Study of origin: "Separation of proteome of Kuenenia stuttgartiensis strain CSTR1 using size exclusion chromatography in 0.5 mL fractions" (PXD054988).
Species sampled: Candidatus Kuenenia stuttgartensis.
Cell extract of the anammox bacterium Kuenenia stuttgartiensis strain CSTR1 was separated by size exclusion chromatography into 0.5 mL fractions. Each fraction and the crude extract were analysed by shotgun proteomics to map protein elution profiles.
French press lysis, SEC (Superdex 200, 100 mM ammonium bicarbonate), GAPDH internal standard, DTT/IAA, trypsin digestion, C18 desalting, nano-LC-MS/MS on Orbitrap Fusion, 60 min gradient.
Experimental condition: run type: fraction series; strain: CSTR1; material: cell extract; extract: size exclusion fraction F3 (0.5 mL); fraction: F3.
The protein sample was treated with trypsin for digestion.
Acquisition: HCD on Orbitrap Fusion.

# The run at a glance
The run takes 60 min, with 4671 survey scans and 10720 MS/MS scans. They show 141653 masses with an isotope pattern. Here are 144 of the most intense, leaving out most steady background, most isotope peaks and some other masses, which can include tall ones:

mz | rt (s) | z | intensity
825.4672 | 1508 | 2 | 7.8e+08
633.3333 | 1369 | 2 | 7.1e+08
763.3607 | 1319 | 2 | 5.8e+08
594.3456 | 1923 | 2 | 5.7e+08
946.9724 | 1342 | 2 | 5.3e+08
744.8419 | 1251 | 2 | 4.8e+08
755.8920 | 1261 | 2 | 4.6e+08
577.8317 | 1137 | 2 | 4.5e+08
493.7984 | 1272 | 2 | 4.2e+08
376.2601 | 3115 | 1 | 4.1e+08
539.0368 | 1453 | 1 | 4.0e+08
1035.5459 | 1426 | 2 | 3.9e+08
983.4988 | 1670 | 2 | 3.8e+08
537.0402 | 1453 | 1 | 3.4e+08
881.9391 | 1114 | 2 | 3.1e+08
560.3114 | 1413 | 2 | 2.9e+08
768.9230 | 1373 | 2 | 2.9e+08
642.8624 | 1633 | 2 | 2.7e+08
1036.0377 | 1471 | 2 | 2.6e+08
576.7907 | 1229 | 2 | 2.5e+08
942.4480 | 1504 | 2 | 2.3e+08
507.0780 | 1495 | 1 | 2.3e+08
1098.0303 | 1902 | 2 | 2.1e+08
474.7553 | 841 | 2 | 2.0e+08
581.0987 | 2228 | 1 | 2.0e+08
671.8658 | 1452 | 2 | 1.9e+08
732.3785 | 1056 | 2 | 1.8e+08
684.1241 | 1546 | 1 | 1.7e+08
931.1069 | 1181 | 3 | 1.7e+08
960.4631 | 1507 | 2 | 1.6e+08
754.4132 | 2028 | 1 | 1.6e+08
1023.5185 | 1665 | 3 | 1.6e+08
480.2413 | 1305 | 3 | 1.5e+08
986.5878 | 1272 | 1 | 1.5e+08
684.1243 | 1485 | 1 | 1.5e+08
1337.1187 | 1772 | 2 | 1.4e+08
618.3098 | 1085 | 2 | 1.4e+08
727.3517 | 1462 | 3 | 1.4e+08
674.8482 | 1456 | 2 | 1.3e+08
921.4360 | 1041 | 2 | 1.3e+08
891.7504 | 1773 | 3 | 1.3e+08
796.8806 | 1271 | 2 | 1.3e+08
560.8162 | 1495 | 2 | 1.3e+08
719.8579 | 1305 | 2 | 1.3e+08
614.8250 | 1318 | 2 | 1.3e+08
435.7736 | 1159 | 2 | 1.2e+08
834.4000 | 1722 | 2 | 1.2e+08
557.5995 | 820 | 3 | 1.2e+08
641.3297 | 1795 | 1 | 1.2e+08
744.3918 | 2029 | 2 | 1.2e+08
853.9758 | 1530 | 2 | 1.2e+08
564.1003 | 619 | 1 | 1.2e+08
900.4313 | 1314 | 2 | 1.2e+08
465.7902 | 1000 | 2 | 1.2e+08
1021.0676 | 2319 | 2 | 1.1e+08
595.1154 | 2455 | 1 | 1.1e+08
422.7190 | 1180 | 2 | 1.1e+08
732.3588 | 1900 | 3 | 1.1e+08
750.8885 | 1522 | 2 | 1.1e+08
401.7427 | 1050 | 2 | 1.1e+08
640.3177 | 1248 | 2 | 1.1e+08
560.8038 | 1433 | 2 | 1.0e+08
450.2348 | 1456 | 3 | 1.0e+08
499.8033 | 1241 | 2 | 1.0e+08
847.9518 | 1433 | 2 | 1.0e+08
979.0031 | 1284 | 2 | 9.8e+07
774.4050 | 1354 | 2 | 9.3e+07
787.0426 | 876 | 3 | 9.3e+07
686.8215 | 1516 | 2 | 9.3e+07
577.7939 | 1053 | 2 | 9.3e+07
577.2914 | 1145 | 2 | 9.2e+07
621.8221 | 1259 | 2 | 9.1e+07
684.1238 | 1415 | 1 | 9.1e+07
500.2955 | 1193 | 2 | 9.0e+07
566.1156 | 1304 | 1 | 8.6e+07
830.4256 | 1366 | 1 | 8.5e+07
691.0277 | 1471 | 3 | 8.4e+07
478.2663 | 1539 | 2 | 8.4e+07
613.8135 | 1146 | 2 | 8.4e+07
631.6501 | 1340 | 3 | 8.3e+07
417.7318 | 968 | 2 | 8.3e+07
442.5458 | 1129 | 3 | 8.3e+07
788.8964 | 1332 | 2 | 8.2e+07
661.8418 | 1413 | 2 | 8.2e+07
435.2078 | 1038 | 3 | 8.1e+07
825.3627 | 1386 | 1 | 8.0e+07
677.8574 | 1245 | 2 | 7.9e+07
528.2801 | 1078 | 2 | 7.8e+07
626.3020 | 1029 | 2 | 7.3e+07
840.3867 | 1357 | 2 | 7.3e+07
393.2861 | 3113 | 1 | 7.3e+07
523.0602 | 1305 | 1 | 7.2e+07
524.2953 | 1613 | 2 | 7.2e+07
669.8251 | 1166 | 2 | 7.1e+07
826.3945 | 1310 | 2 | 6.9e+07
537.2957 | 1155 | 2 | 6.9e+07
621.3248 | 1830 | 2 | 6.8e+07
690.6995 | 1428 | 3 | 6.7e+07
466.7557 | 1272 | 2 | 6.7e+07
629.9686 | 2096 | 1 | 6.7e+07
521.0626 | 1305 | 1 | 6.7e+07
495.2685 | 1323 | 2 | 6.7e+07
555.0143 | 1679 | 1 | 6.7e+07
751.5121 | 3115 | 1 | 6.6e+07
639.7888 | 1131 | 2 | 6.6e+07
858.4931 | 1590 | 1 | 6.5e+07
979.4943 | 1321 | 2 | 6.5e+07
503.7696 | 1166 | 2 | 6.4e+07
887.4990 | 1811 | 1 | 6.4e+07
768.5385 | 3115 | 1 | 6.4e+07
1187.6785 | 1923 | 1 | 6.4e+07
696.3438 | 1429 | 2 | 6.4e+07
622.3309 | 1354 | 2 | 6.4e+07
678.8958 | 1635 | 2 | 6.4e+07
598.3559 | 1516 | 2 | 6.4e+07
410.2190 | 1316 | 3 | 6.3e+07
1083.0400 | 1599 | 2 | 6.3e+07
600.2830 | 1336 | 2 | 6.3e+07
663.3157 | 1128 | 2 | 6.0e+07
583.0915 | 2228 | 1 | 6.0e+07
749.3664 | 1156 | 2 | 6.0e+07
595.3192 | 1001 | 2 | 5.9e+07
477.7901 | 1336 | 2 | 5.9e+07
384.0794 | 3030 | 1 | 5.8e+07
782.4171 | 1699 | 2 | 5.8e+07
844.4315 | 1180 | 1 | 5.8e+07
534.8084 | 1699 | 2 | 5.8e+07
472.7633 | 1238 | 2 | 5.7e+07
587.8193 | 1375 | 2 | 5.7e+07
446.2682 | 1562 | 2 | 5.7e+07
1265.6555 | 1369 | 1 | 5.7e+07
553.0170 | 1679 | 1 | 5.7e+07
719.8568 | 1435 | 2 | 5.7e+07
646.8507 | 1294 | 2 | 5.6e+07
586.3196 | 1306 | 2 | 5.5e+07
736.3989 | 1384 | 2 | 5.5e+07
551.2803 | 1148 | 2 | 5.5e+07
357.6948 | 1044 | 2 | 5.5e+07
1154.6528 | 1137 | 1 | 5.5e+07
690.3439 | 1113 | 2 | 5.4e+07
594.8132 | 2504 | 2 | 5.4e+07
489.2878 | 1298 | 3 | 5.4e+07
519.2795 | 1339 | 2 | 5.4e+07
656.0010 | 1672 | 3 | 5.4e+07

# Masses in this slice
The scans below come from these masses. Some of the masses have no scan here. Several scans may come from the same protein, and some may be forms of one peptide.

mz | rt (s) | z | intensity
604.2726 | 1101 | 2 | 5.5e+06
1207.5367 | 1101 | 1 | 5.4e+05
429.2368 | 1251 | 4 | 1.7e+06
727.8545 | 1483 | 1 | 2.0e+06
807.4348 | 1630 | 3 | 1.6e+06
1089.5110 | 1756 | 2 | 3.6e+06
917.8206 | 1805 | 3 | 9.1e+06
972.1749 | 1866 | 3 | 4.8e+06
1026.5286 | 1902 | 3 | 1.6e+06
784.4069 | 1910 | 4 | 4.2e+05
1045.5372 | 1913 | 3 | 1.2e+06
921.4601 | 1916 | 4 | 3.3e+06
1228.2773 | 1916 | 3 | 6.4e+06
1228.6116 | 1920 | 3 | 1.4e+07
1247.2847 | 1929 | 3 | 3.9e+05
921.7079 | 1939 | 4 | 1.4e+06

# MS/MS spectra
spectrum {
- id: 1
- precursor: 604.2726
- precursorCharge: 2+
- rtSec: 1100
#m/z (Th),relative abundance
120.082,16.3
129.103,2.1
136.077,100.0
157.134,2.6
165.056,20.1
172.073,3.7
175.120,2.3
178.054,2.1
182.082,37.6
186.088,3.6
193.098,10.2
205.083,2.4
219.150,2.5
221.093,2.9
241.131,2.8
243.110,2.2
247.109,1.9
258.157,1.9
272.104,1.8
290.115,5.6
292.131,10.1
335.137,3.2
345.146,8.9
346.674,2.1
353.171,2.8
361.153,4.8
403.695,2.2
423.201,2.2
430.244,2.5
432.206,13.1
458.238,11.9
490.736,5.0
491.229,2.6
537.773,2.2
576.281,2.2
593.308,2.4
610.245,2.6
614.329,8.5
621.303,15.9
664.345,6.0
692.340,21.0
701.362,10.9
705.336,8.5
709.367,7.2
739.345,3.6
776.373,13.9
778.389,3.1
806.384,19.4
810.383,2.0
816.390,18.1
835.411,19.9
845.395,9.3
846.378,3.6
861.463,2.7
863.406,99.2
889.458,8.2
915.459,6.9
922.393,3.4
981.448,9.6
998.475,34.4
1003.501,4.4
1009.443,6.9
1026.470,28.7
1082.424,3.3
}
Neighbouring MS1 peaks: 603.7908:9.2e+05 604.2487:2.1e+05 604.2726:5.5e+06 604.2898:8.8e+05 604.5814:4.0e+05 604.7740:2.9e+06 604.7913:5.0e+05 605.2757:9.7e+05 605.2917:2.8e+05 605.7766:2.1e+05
What it could be:
1. TRAEYANGYY 99%
Ion assignments: 136.077 -> imm Y; 172.073 -> int NG; 182.082 -> y1+; 186.088 -> int AN; 193.098 -> int GY-CO; 221.093 -> int GY; 241.131 -> b2-NH3+; 243.110 -> int ANG; 258.157 -> b2+; 335.137 -> int NGY; 345.146 -> y2+; 346.674 -> b6++; 403.695 -> b7++; 423.201 -> b8-H2O++; 430.244 -> a4+; 432.206 -> b8++; 458.238 -> b4+; 593.308 -> a5+; 621.303 -> b5+; 664.345 -> a6+; 692.340 -> b6+; 778.389 -> a7+; 806.384 -> b7+; 835.411 -> a8+; 845.395 -> b8-H2O+; 846.378 -> b8-NH3+; 863.406 -> b8+; 998.475 -> a9+; 1009.443 -> b9-NH3+; 1026.470 -> b9+

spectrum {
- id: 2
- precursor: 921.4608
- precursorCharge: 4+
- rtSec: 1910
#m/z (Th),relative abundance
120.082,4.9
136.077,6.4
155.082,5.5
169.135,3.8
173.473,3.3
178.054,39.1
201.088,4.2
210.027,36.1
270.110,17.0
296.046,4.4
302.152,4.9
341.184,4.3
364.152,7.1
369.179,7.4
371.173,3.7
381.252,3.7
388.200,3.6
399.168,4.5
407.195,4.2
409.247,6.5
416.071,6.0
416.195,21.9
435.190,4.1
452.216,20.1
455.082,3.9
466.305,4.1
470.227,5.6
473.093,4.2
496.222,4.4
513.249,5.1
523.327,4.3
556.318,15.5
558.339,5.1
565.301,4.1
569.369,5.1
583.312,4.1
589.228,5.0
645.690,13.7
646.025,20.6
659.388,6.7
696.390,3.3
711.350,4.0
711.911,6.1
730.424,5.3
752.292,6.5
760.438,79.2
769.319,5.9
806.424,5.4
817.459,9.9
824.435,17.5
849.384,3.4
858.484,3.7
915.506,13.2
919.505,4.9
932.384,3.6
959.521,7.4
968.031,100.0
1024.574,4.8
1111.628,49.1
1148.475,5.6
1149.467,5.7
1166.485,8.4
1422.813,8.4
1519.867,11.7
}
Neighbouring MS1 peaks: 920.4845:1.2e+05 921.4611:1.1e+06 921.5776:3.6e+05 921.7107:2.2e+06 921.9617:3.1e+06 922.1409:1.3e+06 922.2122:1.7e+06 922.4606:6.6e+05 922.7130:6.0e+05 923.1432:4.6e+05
What it could be:
1. AEYANGYYSFPGDVTLPGFNPPTIPVGGAATGTRPK 99%
Ion assignments: 120.082 -> imm F; 136.077 -> imm Y; 155.082 -> int PG; 201.088 -> b2+; 270.110 -> int PGD; 302.152 -> int FPG; 364.152 -> b3+; 369.179 -> int PGDV; 407.195 -> a4+; 409.247 -> int PPTI; 416.195 -> int PGFN; 435.190 -> b4+; 470.227 -> int PGDVT; 513.249 -> int PGFNP; 556.318 -> y12++; 558.339 -> y5+; 583.312 -> int PGDVTL; 589.228 -> b6-NH3+; 645.690 -> y20+++; 646.025 -> y20+++ iso1; 659.388 -> y6+; 711.911 -> y15++; 730.424 -> y7+; 752.292 -> b7-NH3+; 760.438 -> y16++; 769.319 -> b7+; 817.459 -> y17++; 858.484 -> y9+; 915.506 -> y10+; 919.505 -> y19++; 932.384 -> b8+; 959.521 -> y20-NH3++; 968.031 -> y20++; 1024.574 -> y21++; 1111.628 -> y12+; 1148.475 -> b10-H2O+; 1149.467 -> b10-NH3+; 1166.485 -> b10+; 1422.813 -> y15+; 1519.867 -> y16+

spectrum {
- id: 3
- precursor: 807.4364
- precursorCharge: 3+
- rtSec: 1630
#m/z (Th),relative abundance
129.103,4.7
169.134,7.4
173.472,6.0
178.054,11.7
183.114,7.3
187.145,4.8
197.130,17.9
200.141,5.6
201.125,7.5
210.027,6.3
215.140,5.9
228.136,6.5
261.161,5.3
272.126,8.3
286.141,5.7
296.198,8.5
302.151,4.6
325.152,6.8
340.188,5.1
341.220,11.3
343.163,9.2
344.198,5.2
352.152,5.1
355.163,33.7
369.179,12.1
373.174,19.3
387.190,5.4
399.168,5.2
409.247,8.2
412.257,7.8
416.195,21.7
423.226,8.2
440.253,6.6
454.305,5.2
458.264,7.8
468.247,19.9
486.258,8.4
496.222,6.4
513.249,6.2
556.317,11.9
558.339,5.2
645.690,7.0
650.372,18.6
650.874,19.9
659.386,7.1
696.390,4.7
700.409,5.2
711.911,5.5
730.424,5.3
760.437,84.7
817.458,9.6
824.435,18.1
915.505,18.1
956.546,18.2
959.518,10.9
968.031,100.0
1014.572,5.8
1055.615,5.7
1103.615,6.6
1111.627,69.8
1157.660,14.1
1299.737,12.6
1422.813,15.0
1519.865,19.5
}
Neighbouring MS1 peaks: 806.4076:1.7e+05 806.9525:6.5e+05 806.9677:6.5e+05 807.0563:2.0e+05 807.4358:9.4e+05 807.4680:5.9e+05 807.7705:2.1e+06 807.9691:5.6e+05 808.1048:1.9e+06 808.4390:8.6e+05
Compared with scan 2, this peptide measures about 1262.53 Da lighter. Shared peaks include that scan's y12+, y12++, y15+, y15++, y16+, y16++, y17++ and y20++.
What it could be:
1. GDVTLPGFNPPTIPVGGAATGTRPK 99%
Ion assignments: 129.103 -> y1-H2O+; 169.134 -> int PV-CO; 183.114 -> int VT-H2O; 187.145 -> int TL-CO; 197.130 -> int PV; 201.125 -> int VT; 215.140 -> int TL; 272.126 -> b3+; 302.151 -> int PGF; 355.163 -> b4-H2O+; 373.174 -> b4+; 409.247 -> int PPTI; 416.195 -> int PGFN; 458.264 -> a5+; 468.247 -> b5-H2O+; 486.258 -> b5+; 513.249 -> int PGFNP; 556.317 -> y12++; 558.339 -> y5+; 659.386 -> y6+; 711.911 -> y15++; 730.424 -> y7+; 760.437 -> y16++; 817.458 -> y17++; 915.505 -> y10+; 959.518 -> y20-NH3++; 968.031 -> y20++; 1014.572 -> y11+; 1111.627 -> y12+; 1422.813 -> y15+; 1519.865 -> y16+

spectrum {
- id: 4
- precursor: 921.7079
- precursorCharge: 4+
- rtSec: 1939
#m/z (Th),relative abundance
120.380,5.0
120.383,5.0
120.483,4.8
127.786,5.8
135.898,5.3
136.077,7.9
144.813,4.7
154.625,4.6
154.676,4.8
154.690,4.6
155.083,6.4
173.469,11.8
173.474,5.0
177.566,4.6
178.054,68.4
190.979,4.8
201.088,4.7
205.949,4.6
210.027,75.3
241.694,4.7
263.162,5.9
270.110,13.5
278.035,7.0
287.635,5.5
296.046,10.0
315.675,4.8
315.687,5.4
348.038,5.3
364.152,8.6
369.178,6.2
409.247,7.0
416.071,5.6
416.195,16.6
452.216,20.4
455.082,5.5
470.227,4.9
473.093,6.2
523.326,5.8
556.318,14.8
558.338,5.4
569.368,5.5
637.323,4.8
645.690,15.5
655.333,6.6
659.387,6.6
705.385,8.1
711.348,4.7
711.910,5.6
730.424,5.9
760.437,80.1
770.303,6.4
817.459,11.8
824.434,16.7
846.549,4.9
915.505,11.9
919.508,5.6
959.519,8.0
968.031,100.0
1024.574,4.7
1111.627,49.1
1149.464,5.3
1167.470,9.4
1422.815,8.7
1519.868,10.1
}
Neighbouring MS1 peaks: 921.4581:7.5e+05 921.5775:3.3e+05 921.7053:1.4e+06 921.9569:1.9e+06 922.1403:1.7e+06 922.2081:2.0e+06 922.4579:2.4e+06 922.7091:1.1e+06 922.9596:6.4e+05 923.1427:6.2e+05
Against scan 2, this peptide measures about 0.99 Da heavier. The peaks in common include scan 2's y15++, y16+, y16++, y17++, y19++, y20++, y20+++ and y21++. Moved by the same mass: scan 2's b7+ to 770.303, b10+ to 1167.470.
What it could be:
1. AEYAN(+0.98)GYYSFPGDVTLPGFNPPTIPVGGAATGTRPK 85%
Ion assignments: 136.077 -> imm Y; 155.083 -> int PG; 201.088 -> b2+; 270.110 -> int PGD; 364.152 -> b3+; 369.178 -> int PGDV; 409.247 -> int PPTI; 416.195 -> int PGFN; 470.227 -> int PGDVT; 556.318 -> y12++; 558.338 -> y5+; 645.690 -> y20+++; 659.387 -> y6+; 711.910 -> y15++; 730.424 -> y7+; 760.437 -> y16++; 770.303 -> b7+; 817.459 -> y17++; 915.505 -> y10+; 919.508 -> y19++; 959.519 -> y20-NH3++; 968.031 -> y20++; 1024.574 -> y21++; 1111.627 -> y12+; 1149.464 -> b10-H2O+; 1167.470 -> b10+; 1422.815 -> y15+; 1519.868 -> y16+

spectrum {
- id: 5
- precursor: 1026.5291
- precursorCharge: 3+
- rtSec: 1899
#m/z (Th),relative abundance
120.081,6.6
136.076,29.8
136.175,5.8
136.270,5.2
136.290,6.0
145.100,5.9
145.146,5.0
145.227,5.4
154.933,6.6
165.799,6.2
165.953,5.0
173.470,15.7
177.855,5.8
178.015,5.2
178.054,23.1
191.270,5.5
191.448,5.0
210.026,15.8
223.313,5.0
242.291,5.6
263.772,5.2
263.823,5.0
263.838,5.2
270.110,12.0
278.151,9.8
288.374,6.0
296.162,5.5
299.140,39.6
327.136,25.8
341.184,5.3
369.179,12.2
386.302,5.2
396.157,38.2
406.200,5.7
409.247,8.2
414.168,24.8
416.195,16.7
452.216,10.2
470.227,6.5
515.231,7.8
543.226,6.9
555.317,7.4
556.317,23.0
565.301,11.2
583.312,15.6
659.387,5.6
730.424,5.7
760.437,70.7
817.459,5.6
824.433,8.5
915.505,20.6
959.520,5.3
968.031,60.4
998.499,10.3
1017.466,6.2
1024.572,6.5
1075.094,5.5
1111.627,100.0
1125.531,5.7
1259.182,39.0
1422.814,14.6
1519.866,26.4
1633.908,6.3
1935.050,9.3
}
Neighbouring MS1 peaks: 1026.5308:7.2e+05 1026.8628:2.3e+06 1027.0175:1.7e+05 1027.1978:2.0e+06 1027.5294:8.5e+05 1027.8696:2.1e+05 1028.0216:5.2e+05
Relative to scan 2, this peptide measures about 605.25 Da lighter. The peaks in common include that scan's y12+, y12++, y15+, y16+, y16++, y17++, y20++ and y21++. Shifted by that mass: scan 2's b8+ to 327.136 (b2+ here).
What it could be:
1. YYSFPGDVTLPGFNPPTIPVGGAATGTRPK 90%
Ion assignments: 120.081 -> imm F; 136.076 -> imm Y; 270.110 -> int PGD; 278.151 -> int PPT-H2O; 296.162 -> int PPT; 299.140 -> a2+; 327.136 -> b2+; 369.179 -> int PGDV; 396.157 -> b3-H2O+; 409.247 -> int PPTI; 414.168 -> b3+; 416.195 -> int PGFN; 470.227 -> int PGDVT; 543.226 -> b4-H2O+; 556.317 -> y12++; 583.312 -> int PGDVTL; 659.387 -> y6+; 730.424 -> y7+; 760.437 -> y16++; 817.459 -> y17++; 915.505 -> y10+; 959.520 -> y20-NH3++; 968.031 -> y20++; 1024.572 -> y21++; 1075.094 -> y22++; 1111.627 -> y12+; 1125.531 -> b10-H2O+; 1259.182 -> y26++; 1422.814 -> y15+; 1519.866 -> y16+; 1633.908 -> y17+; 1935.050 -> y20+

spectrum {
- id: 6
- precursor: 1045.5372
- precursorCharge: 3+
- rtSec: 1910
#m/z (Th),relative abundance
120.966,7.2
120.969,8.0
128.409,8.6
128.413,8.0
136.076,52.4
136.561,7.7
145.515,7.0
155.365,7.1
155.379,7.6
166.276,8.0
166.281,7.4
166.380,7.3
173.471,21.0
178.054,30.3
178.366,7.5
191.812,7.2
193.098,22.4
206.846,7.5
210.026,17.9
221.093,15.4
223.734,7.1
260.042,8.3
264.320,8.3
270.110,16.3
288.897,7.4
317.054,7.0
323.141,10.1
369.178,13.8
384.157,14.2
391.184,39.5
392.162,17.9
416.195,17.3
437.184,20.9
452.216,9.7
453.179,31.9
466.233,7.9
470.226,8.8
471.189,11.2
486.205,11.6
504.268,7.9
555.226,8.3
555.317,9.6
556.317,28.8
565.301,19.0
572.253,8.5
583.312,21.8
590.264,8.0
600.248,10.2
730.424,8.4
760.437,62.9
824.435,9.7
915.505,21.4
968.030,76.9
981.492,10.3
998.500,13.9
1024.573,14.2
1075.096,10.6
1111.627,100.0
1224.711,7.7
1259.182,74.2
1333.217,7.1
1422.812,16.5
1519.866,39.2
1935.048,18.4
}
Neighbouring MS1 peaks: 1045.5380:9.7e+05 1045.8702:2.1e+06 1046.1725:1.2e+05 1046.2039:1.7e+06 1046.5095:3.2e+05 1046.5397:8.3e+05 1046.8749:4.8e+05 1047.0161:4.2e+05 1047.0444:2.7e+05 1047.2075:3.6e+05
Relative to scan 5, this peptide measures about 57.02 Da heavier. The peaks in common include scan 5's y15+, y16+, y16++, y20+, y20++, y21++, y22++ and y26++. Moved by the same mass: scan 5's b2+ to 384.157 (b3+ here), b3+ to 471.189 (b4+ here).
What it could be:
1. GYYSFPGDVTLPGFNPPTIPVGGAATGTRPK 90%
Ion assignments: 136.076 -> imm Y; 193.098 -> a2+; 221.093 -> b2+; 270.110 -> int PGD; 369.178 -> int PGDV; 384.157 -> b3+; 416.195 -> int PGFN; 453.179 -> b4-H2O+; 470.226 -> int PGDVT; 471.189 -> b4+; 556.317 -> y12++; 583.312 -> int PGDVTL; 600.248 -> b5-H2O+; 730.424 -> y7+; 760.437 -> y16++; 915.505 -> y10+; 968.030 -> y20++; 1024.573 -> y21++; 1075.096 -> y22++; 1111.627 -> y12+; 1224.711 -> y13+; 1259.182 -> y26++; 1422.812 -> y15+; 1519.866 -> y16+; 1935.048 -> y20+

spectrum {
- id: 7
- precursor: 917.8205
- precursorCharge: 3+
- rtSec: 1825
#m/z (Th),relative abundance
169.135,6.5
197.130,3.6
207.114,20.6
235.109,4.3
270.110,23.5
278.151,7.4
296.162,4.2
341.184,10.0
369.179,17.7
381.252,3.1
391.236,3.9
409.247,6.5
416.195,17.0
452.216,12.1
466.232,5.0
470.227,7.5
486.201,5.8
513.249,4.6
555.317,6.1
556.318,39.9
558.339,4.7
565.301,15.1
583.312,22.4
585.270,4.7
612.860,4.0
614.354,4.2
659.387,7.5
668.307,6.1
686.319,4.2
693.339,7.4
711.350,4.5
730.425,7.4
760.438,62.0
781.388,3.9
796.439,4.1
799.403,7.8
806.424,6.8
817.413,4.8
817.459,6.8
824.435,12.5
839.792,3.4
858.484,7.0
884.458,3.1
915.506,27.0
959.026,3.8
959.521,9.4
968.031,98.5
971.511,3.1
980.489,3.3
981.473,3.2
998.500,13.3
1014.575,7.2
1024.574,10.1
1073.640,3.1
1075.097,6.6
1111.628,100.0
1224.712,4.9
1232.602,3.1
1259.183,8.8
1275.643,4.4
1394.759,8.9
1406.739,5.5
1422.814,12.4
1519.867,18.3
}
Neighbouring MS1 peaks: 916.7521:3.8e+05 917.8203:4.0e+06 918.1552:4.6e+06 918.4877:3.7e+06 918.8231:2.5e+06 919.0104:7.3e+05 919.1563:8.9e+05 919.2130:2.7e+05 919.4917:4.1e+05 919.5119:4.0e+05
Relative to scan 5, the neutral mass is about 326.13 Da lighter. Recurring here: scan 5's y15+, y16+, y16++, y17++, y20++, y21++, y22++ and y26++.
What it could be:
1. SFPGDVTLPGFNPPTIPVGGAATGTRPK 99%
Ion assignments: 169.135 -> int PV-CO; 197.130 -> int PV; 207.114 -> a2+; 235.109 -> b2+; 270.110 -> int PGD; 278.151 -> int PPT-H2O; 296.162 -> int PPT; 369.179 -> int PGDV; 409.247 -> int PPTI; 416.195 -> int PGFN; 470.227 -> int PGDVT; 486.201 -> b5-H2O+; 513.249 -> int PGFNP; 556.318 -> y12++; 558.339 -> y5+; 583.312 -> int PGDVTL; 585.270 -> b6-H2O+; 612.860 -> y13++; 659.387 -> y6+; 686.319 -> b7-H2O+; 730.425 -> y7+; 760.438 -> y16++; 799.403 -> b8-H2O+; 817.413 -> b8+; 817.459 -> y17++; 839.792 -> y26+++; 858.484 -> y9+; 915.506 -> y10+; 959.026 -> y20-H2O++; 959.521 -> y20-NH3++; 968.031 -> y20++; 1014.575 -> y11+; 1024.574 -> y21++; 1075.097 -> y22++; 1111.628 -> y12+; 1224.712 -> y13+; 1232.602 -> b12+; 1259.183 -> y26++; 1422.814 -> y15+; 1519.867 -> y16+

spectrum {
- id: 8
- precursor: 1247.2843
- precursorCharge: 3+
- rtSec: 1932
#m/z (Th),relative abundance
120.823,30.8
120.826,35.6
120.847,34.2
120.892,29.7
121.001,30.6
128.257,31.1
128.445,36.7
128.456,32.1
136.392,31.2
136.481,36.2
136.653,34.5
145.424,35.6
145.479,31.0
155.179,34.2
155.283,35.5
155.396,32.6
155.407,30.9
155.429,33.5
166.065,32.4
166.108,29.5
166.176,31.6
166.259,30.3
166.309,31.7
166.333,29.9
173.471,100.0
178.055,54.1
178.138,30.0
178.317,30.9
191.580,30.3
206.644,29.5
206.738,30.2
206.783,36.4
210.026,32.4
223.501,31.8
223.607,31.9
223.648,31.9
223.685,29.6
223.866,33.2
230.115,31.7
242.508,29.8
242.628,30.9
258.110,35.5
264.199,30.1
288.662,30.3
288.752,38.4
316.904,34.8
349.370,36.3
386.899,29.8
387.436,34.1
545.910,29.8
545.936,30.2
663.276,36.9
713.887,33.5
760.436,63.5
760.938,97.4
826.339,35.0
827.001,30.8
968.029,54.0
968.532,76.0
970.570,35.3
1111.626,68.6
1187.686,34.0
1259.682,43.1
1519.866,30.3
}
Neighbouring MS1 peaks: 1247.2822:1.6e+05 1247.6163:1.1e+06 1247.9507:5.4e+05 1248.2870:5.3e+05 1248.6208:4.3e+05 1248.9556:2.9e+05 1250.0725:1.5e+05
What it could be:
1. (+57.02)-AEYANGYYSFPGDVTLPGFNPPTIPVGGAATGTRPK 40%
Ion assignments: 230.115 -> a2+; 258.110 -> b2+; 663.276 -> b6+; 760.436 -> y16++; 760.938 -> y16++ iso1; 826.339 -> b7+; 968.029 -> y20++; 968.532 -> y20++ iso1; 1111.626 -> y12+; 1519.866 -> y16+

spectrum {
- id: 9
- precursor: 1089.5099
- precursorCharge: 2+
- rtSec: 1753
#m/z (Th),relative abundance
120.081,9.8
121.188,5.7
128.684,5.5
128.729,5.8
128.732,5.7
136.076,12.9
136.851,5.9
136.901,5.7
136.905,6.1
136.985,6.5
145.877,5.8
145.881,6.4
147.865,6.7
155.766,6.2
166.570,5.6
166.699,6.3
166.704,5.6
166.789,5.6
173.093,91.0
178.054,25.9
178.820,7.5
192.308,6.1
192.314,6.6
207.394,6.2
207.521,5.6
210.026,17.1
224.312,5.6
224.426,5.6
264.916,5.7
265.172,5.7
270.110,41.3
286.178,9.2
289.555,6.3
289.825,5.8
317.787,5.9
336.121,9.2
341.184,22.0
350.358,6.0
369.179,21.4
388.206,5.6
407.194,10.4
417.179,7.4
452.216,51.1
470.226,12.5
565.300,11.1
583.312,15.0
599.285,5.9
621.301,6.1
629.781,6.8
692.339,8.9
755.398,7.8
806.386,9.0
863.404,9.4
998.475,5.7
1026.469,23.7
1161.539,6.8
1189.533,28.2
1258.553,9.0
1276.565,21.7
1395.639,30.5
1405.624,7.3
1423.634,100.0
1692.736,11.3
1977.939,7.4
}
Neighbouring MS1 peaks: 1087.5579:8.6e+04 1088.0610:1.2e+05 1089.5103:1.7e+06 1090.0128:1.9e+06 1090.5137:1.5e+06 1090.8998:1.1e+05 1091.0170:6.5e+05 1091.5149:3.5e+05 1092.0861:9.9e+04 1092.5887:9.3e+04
Compared with scan 1, the neutral mass is about 970.47 Da heavier. Shared peaks include scan 1's b5+, b6+, b7+, b8+ and b9+.
What it could be:
1. TRAEYANGYYSFPGDVTLPG 99%
Ion assignments: 120.081 -> imm F; 136.076 -> imm Y; 173.093 -> y2+; 270.110 -> int PGD; 286.178 -> y3+; 369.179 -> int PGDV; 417.179 -> int FPGD; 470.226 -> int PGDVT; 583.312 -> y6-H2O+; 621.301 -> b5+; 629.781 -> b11-H2O++; 692.339 -> b6+; 755.398 -> y8+; 806.386 -> b7+; 863.404 -> b8+; 998.475 -> a9+; 1026.469 -> b9+; 1161.539 -> a10+; 1189.533 -> b10+; 1258.553 -> b11-H2O+; 1276.565 -> b11+; 1395.639 -> a12+; 1405.624 -> b12-H2O+; 1423.634 -> b12+; 1692.736 -> b15+

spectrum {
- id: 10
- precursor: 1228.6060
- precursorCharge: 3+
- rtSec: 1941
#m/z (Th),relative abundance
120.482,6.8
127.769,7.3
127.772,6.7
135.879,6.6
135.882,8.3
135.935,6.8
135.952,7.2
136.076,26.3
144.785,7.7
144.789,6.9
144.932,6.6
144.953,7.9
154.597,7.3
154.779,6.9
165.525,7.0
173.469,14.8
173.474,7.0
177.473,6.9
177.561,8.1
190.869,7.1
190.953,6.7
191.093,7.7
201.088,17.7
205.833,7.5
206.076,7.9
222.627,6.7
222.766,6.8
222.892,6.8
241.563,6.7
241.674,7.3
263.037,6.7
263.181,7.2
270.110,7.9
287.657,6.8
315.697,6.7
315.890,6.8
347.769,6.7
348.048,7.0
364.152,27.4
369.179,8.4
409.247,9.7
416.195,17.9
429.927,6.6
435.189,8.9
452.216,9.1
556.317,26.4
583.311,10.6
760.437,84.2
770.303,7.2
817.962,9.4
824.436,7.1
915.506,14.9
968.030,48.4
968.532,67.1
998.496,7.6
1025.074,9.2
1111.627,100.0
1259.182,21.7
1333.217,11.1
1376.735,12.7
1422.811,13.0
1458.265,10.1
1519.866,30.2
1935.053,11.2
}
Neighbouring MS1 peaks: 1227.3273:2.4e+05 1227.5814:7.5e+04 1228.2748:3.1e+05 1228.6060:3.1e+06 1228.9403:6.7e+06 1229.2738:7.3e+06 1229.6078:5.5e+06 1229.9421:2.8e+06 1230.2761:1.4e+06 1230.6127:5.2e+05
The same neutral mass as scan 4, in a different charge state and at about the same time. The peaks in common include scan 4's b7+, y10+, y12+, y12++, y15+, y16+, y16++ and y20++.
What it could be:
1. AEYAN(+0.98)GYYSFPGDVTLPGFNPPTIPVGGAATGTRPK 70%
Ion assignments: 136.076 -> imm Y; 201.088 -> b2+; 270.110 -> int PGD; 364.152 -> b3+; 369.179 -> int PGDV; 409.247 -> int PPTI; 416.195 -> int PGFN; 435.189 -> b4+; 556.317 -> y12++; 583.311 -> int PGDVTL; 760.437 -> y16++; 770.303 -> b7+; 915.506 -> y10+; 968.030 -> y20++; 968.532 -> y20++ iso1; 1111.627 -> y12+; 1259.182 -> y26++; 1422.811 -> y15+; 1519.866 -> y16+; 1935.053 -> y20+

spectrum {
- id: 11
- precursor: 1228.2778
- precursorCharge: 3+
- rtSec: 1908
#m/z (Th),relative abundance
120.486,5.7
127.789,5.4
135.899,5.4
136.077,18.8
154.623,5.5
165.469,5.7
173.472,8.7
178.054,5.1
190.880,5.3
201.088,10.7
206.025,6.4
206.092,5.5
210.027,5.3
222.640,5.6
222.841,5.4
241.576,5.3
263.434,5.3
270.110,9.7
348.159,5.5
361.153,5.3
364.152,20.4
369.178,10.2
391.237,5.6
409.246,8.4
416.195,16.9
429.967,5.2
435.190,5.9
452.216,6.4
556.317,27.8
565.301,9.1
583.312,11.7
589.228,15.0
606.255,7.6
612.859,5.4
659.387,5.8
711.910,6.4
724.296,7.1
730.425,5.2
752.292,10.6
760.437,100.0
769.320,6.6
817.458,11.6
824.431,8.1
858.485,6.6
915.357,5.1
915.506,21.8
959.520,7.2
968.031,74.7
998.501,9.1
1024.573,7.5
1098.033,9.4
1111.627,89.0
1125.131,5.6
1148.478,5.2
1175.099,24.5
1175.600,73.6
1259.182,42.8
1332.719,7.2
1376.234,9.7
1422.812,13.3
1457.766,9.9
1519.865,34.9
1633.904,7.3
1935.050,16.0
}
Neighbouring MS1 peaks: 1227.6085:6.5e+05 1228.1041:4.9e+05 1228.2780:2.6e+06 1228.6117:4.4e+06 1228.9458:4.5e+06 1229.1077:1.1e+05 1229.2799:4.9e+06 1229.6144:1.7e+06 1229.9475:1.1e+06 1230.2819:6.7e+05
Same neutral mass as scan 2, in a different charge state and at about the same time. Shared peaks include that scan's y12++, y15+, y15++, y16+, y16++, y17++, y20++ and y21++.
What it could be:
1. AEYANGYYSFPGDVTLPGFNPPTIPVGGAATGTRPK 99%
Ion assignments: 136.077 -> imm Y; 201.088 -> b2+; 270.110 -> int PGD; 364.152 -> b3+; 369.178 -> int PGDV; 409.246 -> int PPTI; 416.195 -> int PGFN; 435.190 -> b4+; 556.317 -> y12++; 583.312 -> int PGDVTL; 589.228 -> b6-NH3+; 606.255 -> b6+; 612.859 -> y13++; 659.387 -> y6+; 711.910 -> y15++; 730.425 -> y7+; 752.292 -> b7-NH3+; 760.437 -> y16++; 769.320 -> b7+; 817.458 -> y17++; 858.485 -> y9+; 915.357 -> b8-NH3+; 915.506 -> y10+; 959.520 -> y20-NH3++; 968.031 -> y20++; 1024.573 -> y21++; 1111.627 -> y12+; 1148.478 -> b10-H2O+; 1259.182 -> y26++; 1332.719 -> y27++; 1376.234 -> y28++; 1422.812 -> y15+; 1457.766 -> y29++; 1519.865 -> y16+; 1633.904 -> y17+; 1935.050 -> y20+

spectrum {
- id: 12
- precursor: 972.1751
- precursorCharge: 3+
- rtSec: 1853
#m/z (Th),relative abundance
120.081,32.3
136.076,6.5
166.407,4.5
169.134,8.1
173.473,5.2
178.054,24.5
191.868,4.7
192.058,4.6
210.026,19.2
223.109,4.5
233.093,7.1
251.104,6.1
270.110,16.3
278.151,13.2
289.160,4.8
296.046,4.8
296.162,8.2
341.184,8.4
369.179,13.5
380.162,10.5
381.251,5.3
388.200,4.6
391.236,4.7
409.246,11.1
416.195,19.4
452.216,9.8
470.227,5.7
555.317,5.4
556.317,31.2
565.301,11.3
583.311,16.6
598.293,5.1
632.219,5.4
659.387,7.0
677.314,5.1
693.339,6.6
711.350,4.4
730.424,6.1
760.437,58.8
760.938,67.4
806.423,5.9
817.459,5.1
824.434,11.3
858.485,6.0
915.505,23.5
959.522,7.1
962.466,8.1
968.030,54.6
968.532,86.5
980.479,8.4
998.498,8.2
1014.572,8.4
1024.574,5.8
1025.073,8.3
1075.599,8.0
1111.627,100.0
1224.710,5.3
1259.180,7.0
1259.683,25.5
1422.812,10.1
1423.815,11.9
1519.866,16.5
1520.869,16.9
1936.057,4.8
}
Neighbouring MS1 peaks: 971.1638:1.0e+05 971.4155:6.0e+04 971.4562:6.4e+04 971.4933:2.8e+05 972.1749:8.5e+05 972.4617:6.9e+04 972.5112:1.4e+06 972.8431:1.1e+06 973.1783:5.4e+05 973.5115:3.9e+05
Relative to scan 5, the neutral mass is about 163.06 Da lighter. Recurring here: that scan's y12++, y15+, y16+, y16++, y17++, y20++, y21++ and y26++. Shifted by that mass: that scan's b3+ to 251.104 (b2+ here).
What it could be:
1. YSFPGDVTLPGFNPPTIPVGGAATGTRPK 99%
Ion assignments: 120.081 -> imm F; 136.076 -> imm Y; 223.109 -> a2+; 233.093 -> b2-H2O+; 251.104 -> b2+; 270.110 -> int PGD; 278.151 -> int PPT-H2O; 296.162 -> int PPT; 369.179 -> int PGDV; 380.162 -> b3-H2O+; 409.246 -> int PPTI; 416.195 -> int PGFN; 470.227 -> int PGDVT; 556.317 -> y12++; 583.311 -> int PGDVTL; 659.387 -> y6+; 730.424 -> y7+; 760.437 -> y16++; 760.938 -> y16++ iso1; 817.459 -> y17++; 858.485 -> y9+; 915.505 -> y10+; 959.522 -> y20-NH3++; 962.466 -> b9-H2O+; 968.030 -> y20++; 968.532 -> y20++ iso1; 980.479 -> b9+; 1014.572 -> y11+; 1024.574 -> y21++; 1025.073 -> y21++ iso1; 1111.627 -> y12+; 1224.710 -> y13+; 1259.180 -> y26++; 1422.812 -> y15+; 1423.815 -> y15+ iso1; 1519.866 -> y16+; 1520.869 -> y16+ iso1

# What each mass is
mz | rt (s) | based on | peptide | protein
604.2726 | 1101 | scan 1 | TRAEYANGYY | Cation-specific pore-forming outer membrane protein (OMP) (A0A6G7GL03)
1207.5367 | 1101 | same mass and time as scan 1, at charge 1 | TRAEYANGYY | Cation-specific pore-forming outer membrane protein (OMP) (A0A6G7GL03)
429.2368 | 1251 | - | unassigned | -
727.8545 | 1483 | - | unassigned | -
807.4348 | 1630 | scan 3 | GDVTLPGFNPPTIPVGGAATGTRPK | Cation-specific pore-forming outer membrane protein (OMP) (A0A6G7GL03)
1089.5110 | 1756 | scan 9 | TRAEYANGYYSFPGDVTLPG | Cation-specific pore-forming outer membrane protein (OMP) (A0A6G7GL03)
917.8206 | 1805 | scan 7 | SFPGDVTLPGFNPPTIPVGGAATGTRPK | Cation-specific pore-forming outer membrane protein (OMP) (A0A6G7GL03)
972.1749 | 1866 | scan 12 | YSFPGDVTLPGFNPPTIPVGGAATGTRPK | Cation-specific pore-forming outer membrane protein (OMP) (A0A6G7GL03)
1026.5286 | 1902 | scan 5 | YYSFPGDVTLPGFNPPTIPVGGAATGTRPK | Cation-specific pore-forming outer membrane protein (OMP) (A0A6G7GL03)
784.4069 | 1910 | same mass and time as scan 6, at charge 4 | GYYSFPGDVTLPGFNPPTIPVGGAATGTRPK | Cation-specific pore-forming outer membrane protein (OMP) (A0A6G7GL03)
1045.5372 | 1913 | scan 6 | GYYSFPGDVTLPGFNPPTIPVGGAATGTRPK | Cation-specific pore-forming outer membrane protein (OMP) (A0A6G7GL03)
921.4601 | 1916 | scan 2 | AEYANGYYSFPGDVTLPGFNPPTIPVGGAATGTRPK | Cation-specific pore-forming outer membrane protein (OMP) (A0A6G7GL03)
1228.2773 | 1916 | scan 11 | AEYANGYYSFPGDVTLPGFNPPTIPVGGAATGTRPK | Cation-specific pore-forming outer membrane protein (OMP) (A0A6G7GL03)
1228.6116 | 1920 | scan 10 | AEYAN(+0.98)GYYSFPGDVTLPGFNPPTIPVGGAATGTRPK (uncertain) | Cation-specific pore-forming outer membrane protein (OMP) (A0A6G7GL03), if the peptide is right
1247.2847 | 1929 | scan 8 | (+57.02)-AEYANGYYSFPGDVTLPGFNPPTIPVGGAATGTRPK (only a guess) | Cation-specific pore-forming outer membrane protein (OMP) (A0A6G7GL03), if the peptide is right
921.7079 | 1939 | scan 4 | AEYAN(+0.98)GYYSFPGDVTLPGFNPPTIPVGGAATGTRPK | Cation-specific pore-forming outer membrane protein (OMP) (A0A6G7GL03)

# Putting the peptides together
- Scans 1, 2, 3, 4, 5, 6, 7, 9, 11 and 12: 8 peptides of Cation-specific pore-forming outer membrane protein (OMP) (KsCSTR_06200, A0A6G7GL03, Kuenenia stuttgartiensis). These scans cover residues 125-162 of its 556 residues. Scans 8 and 10 may belong here too.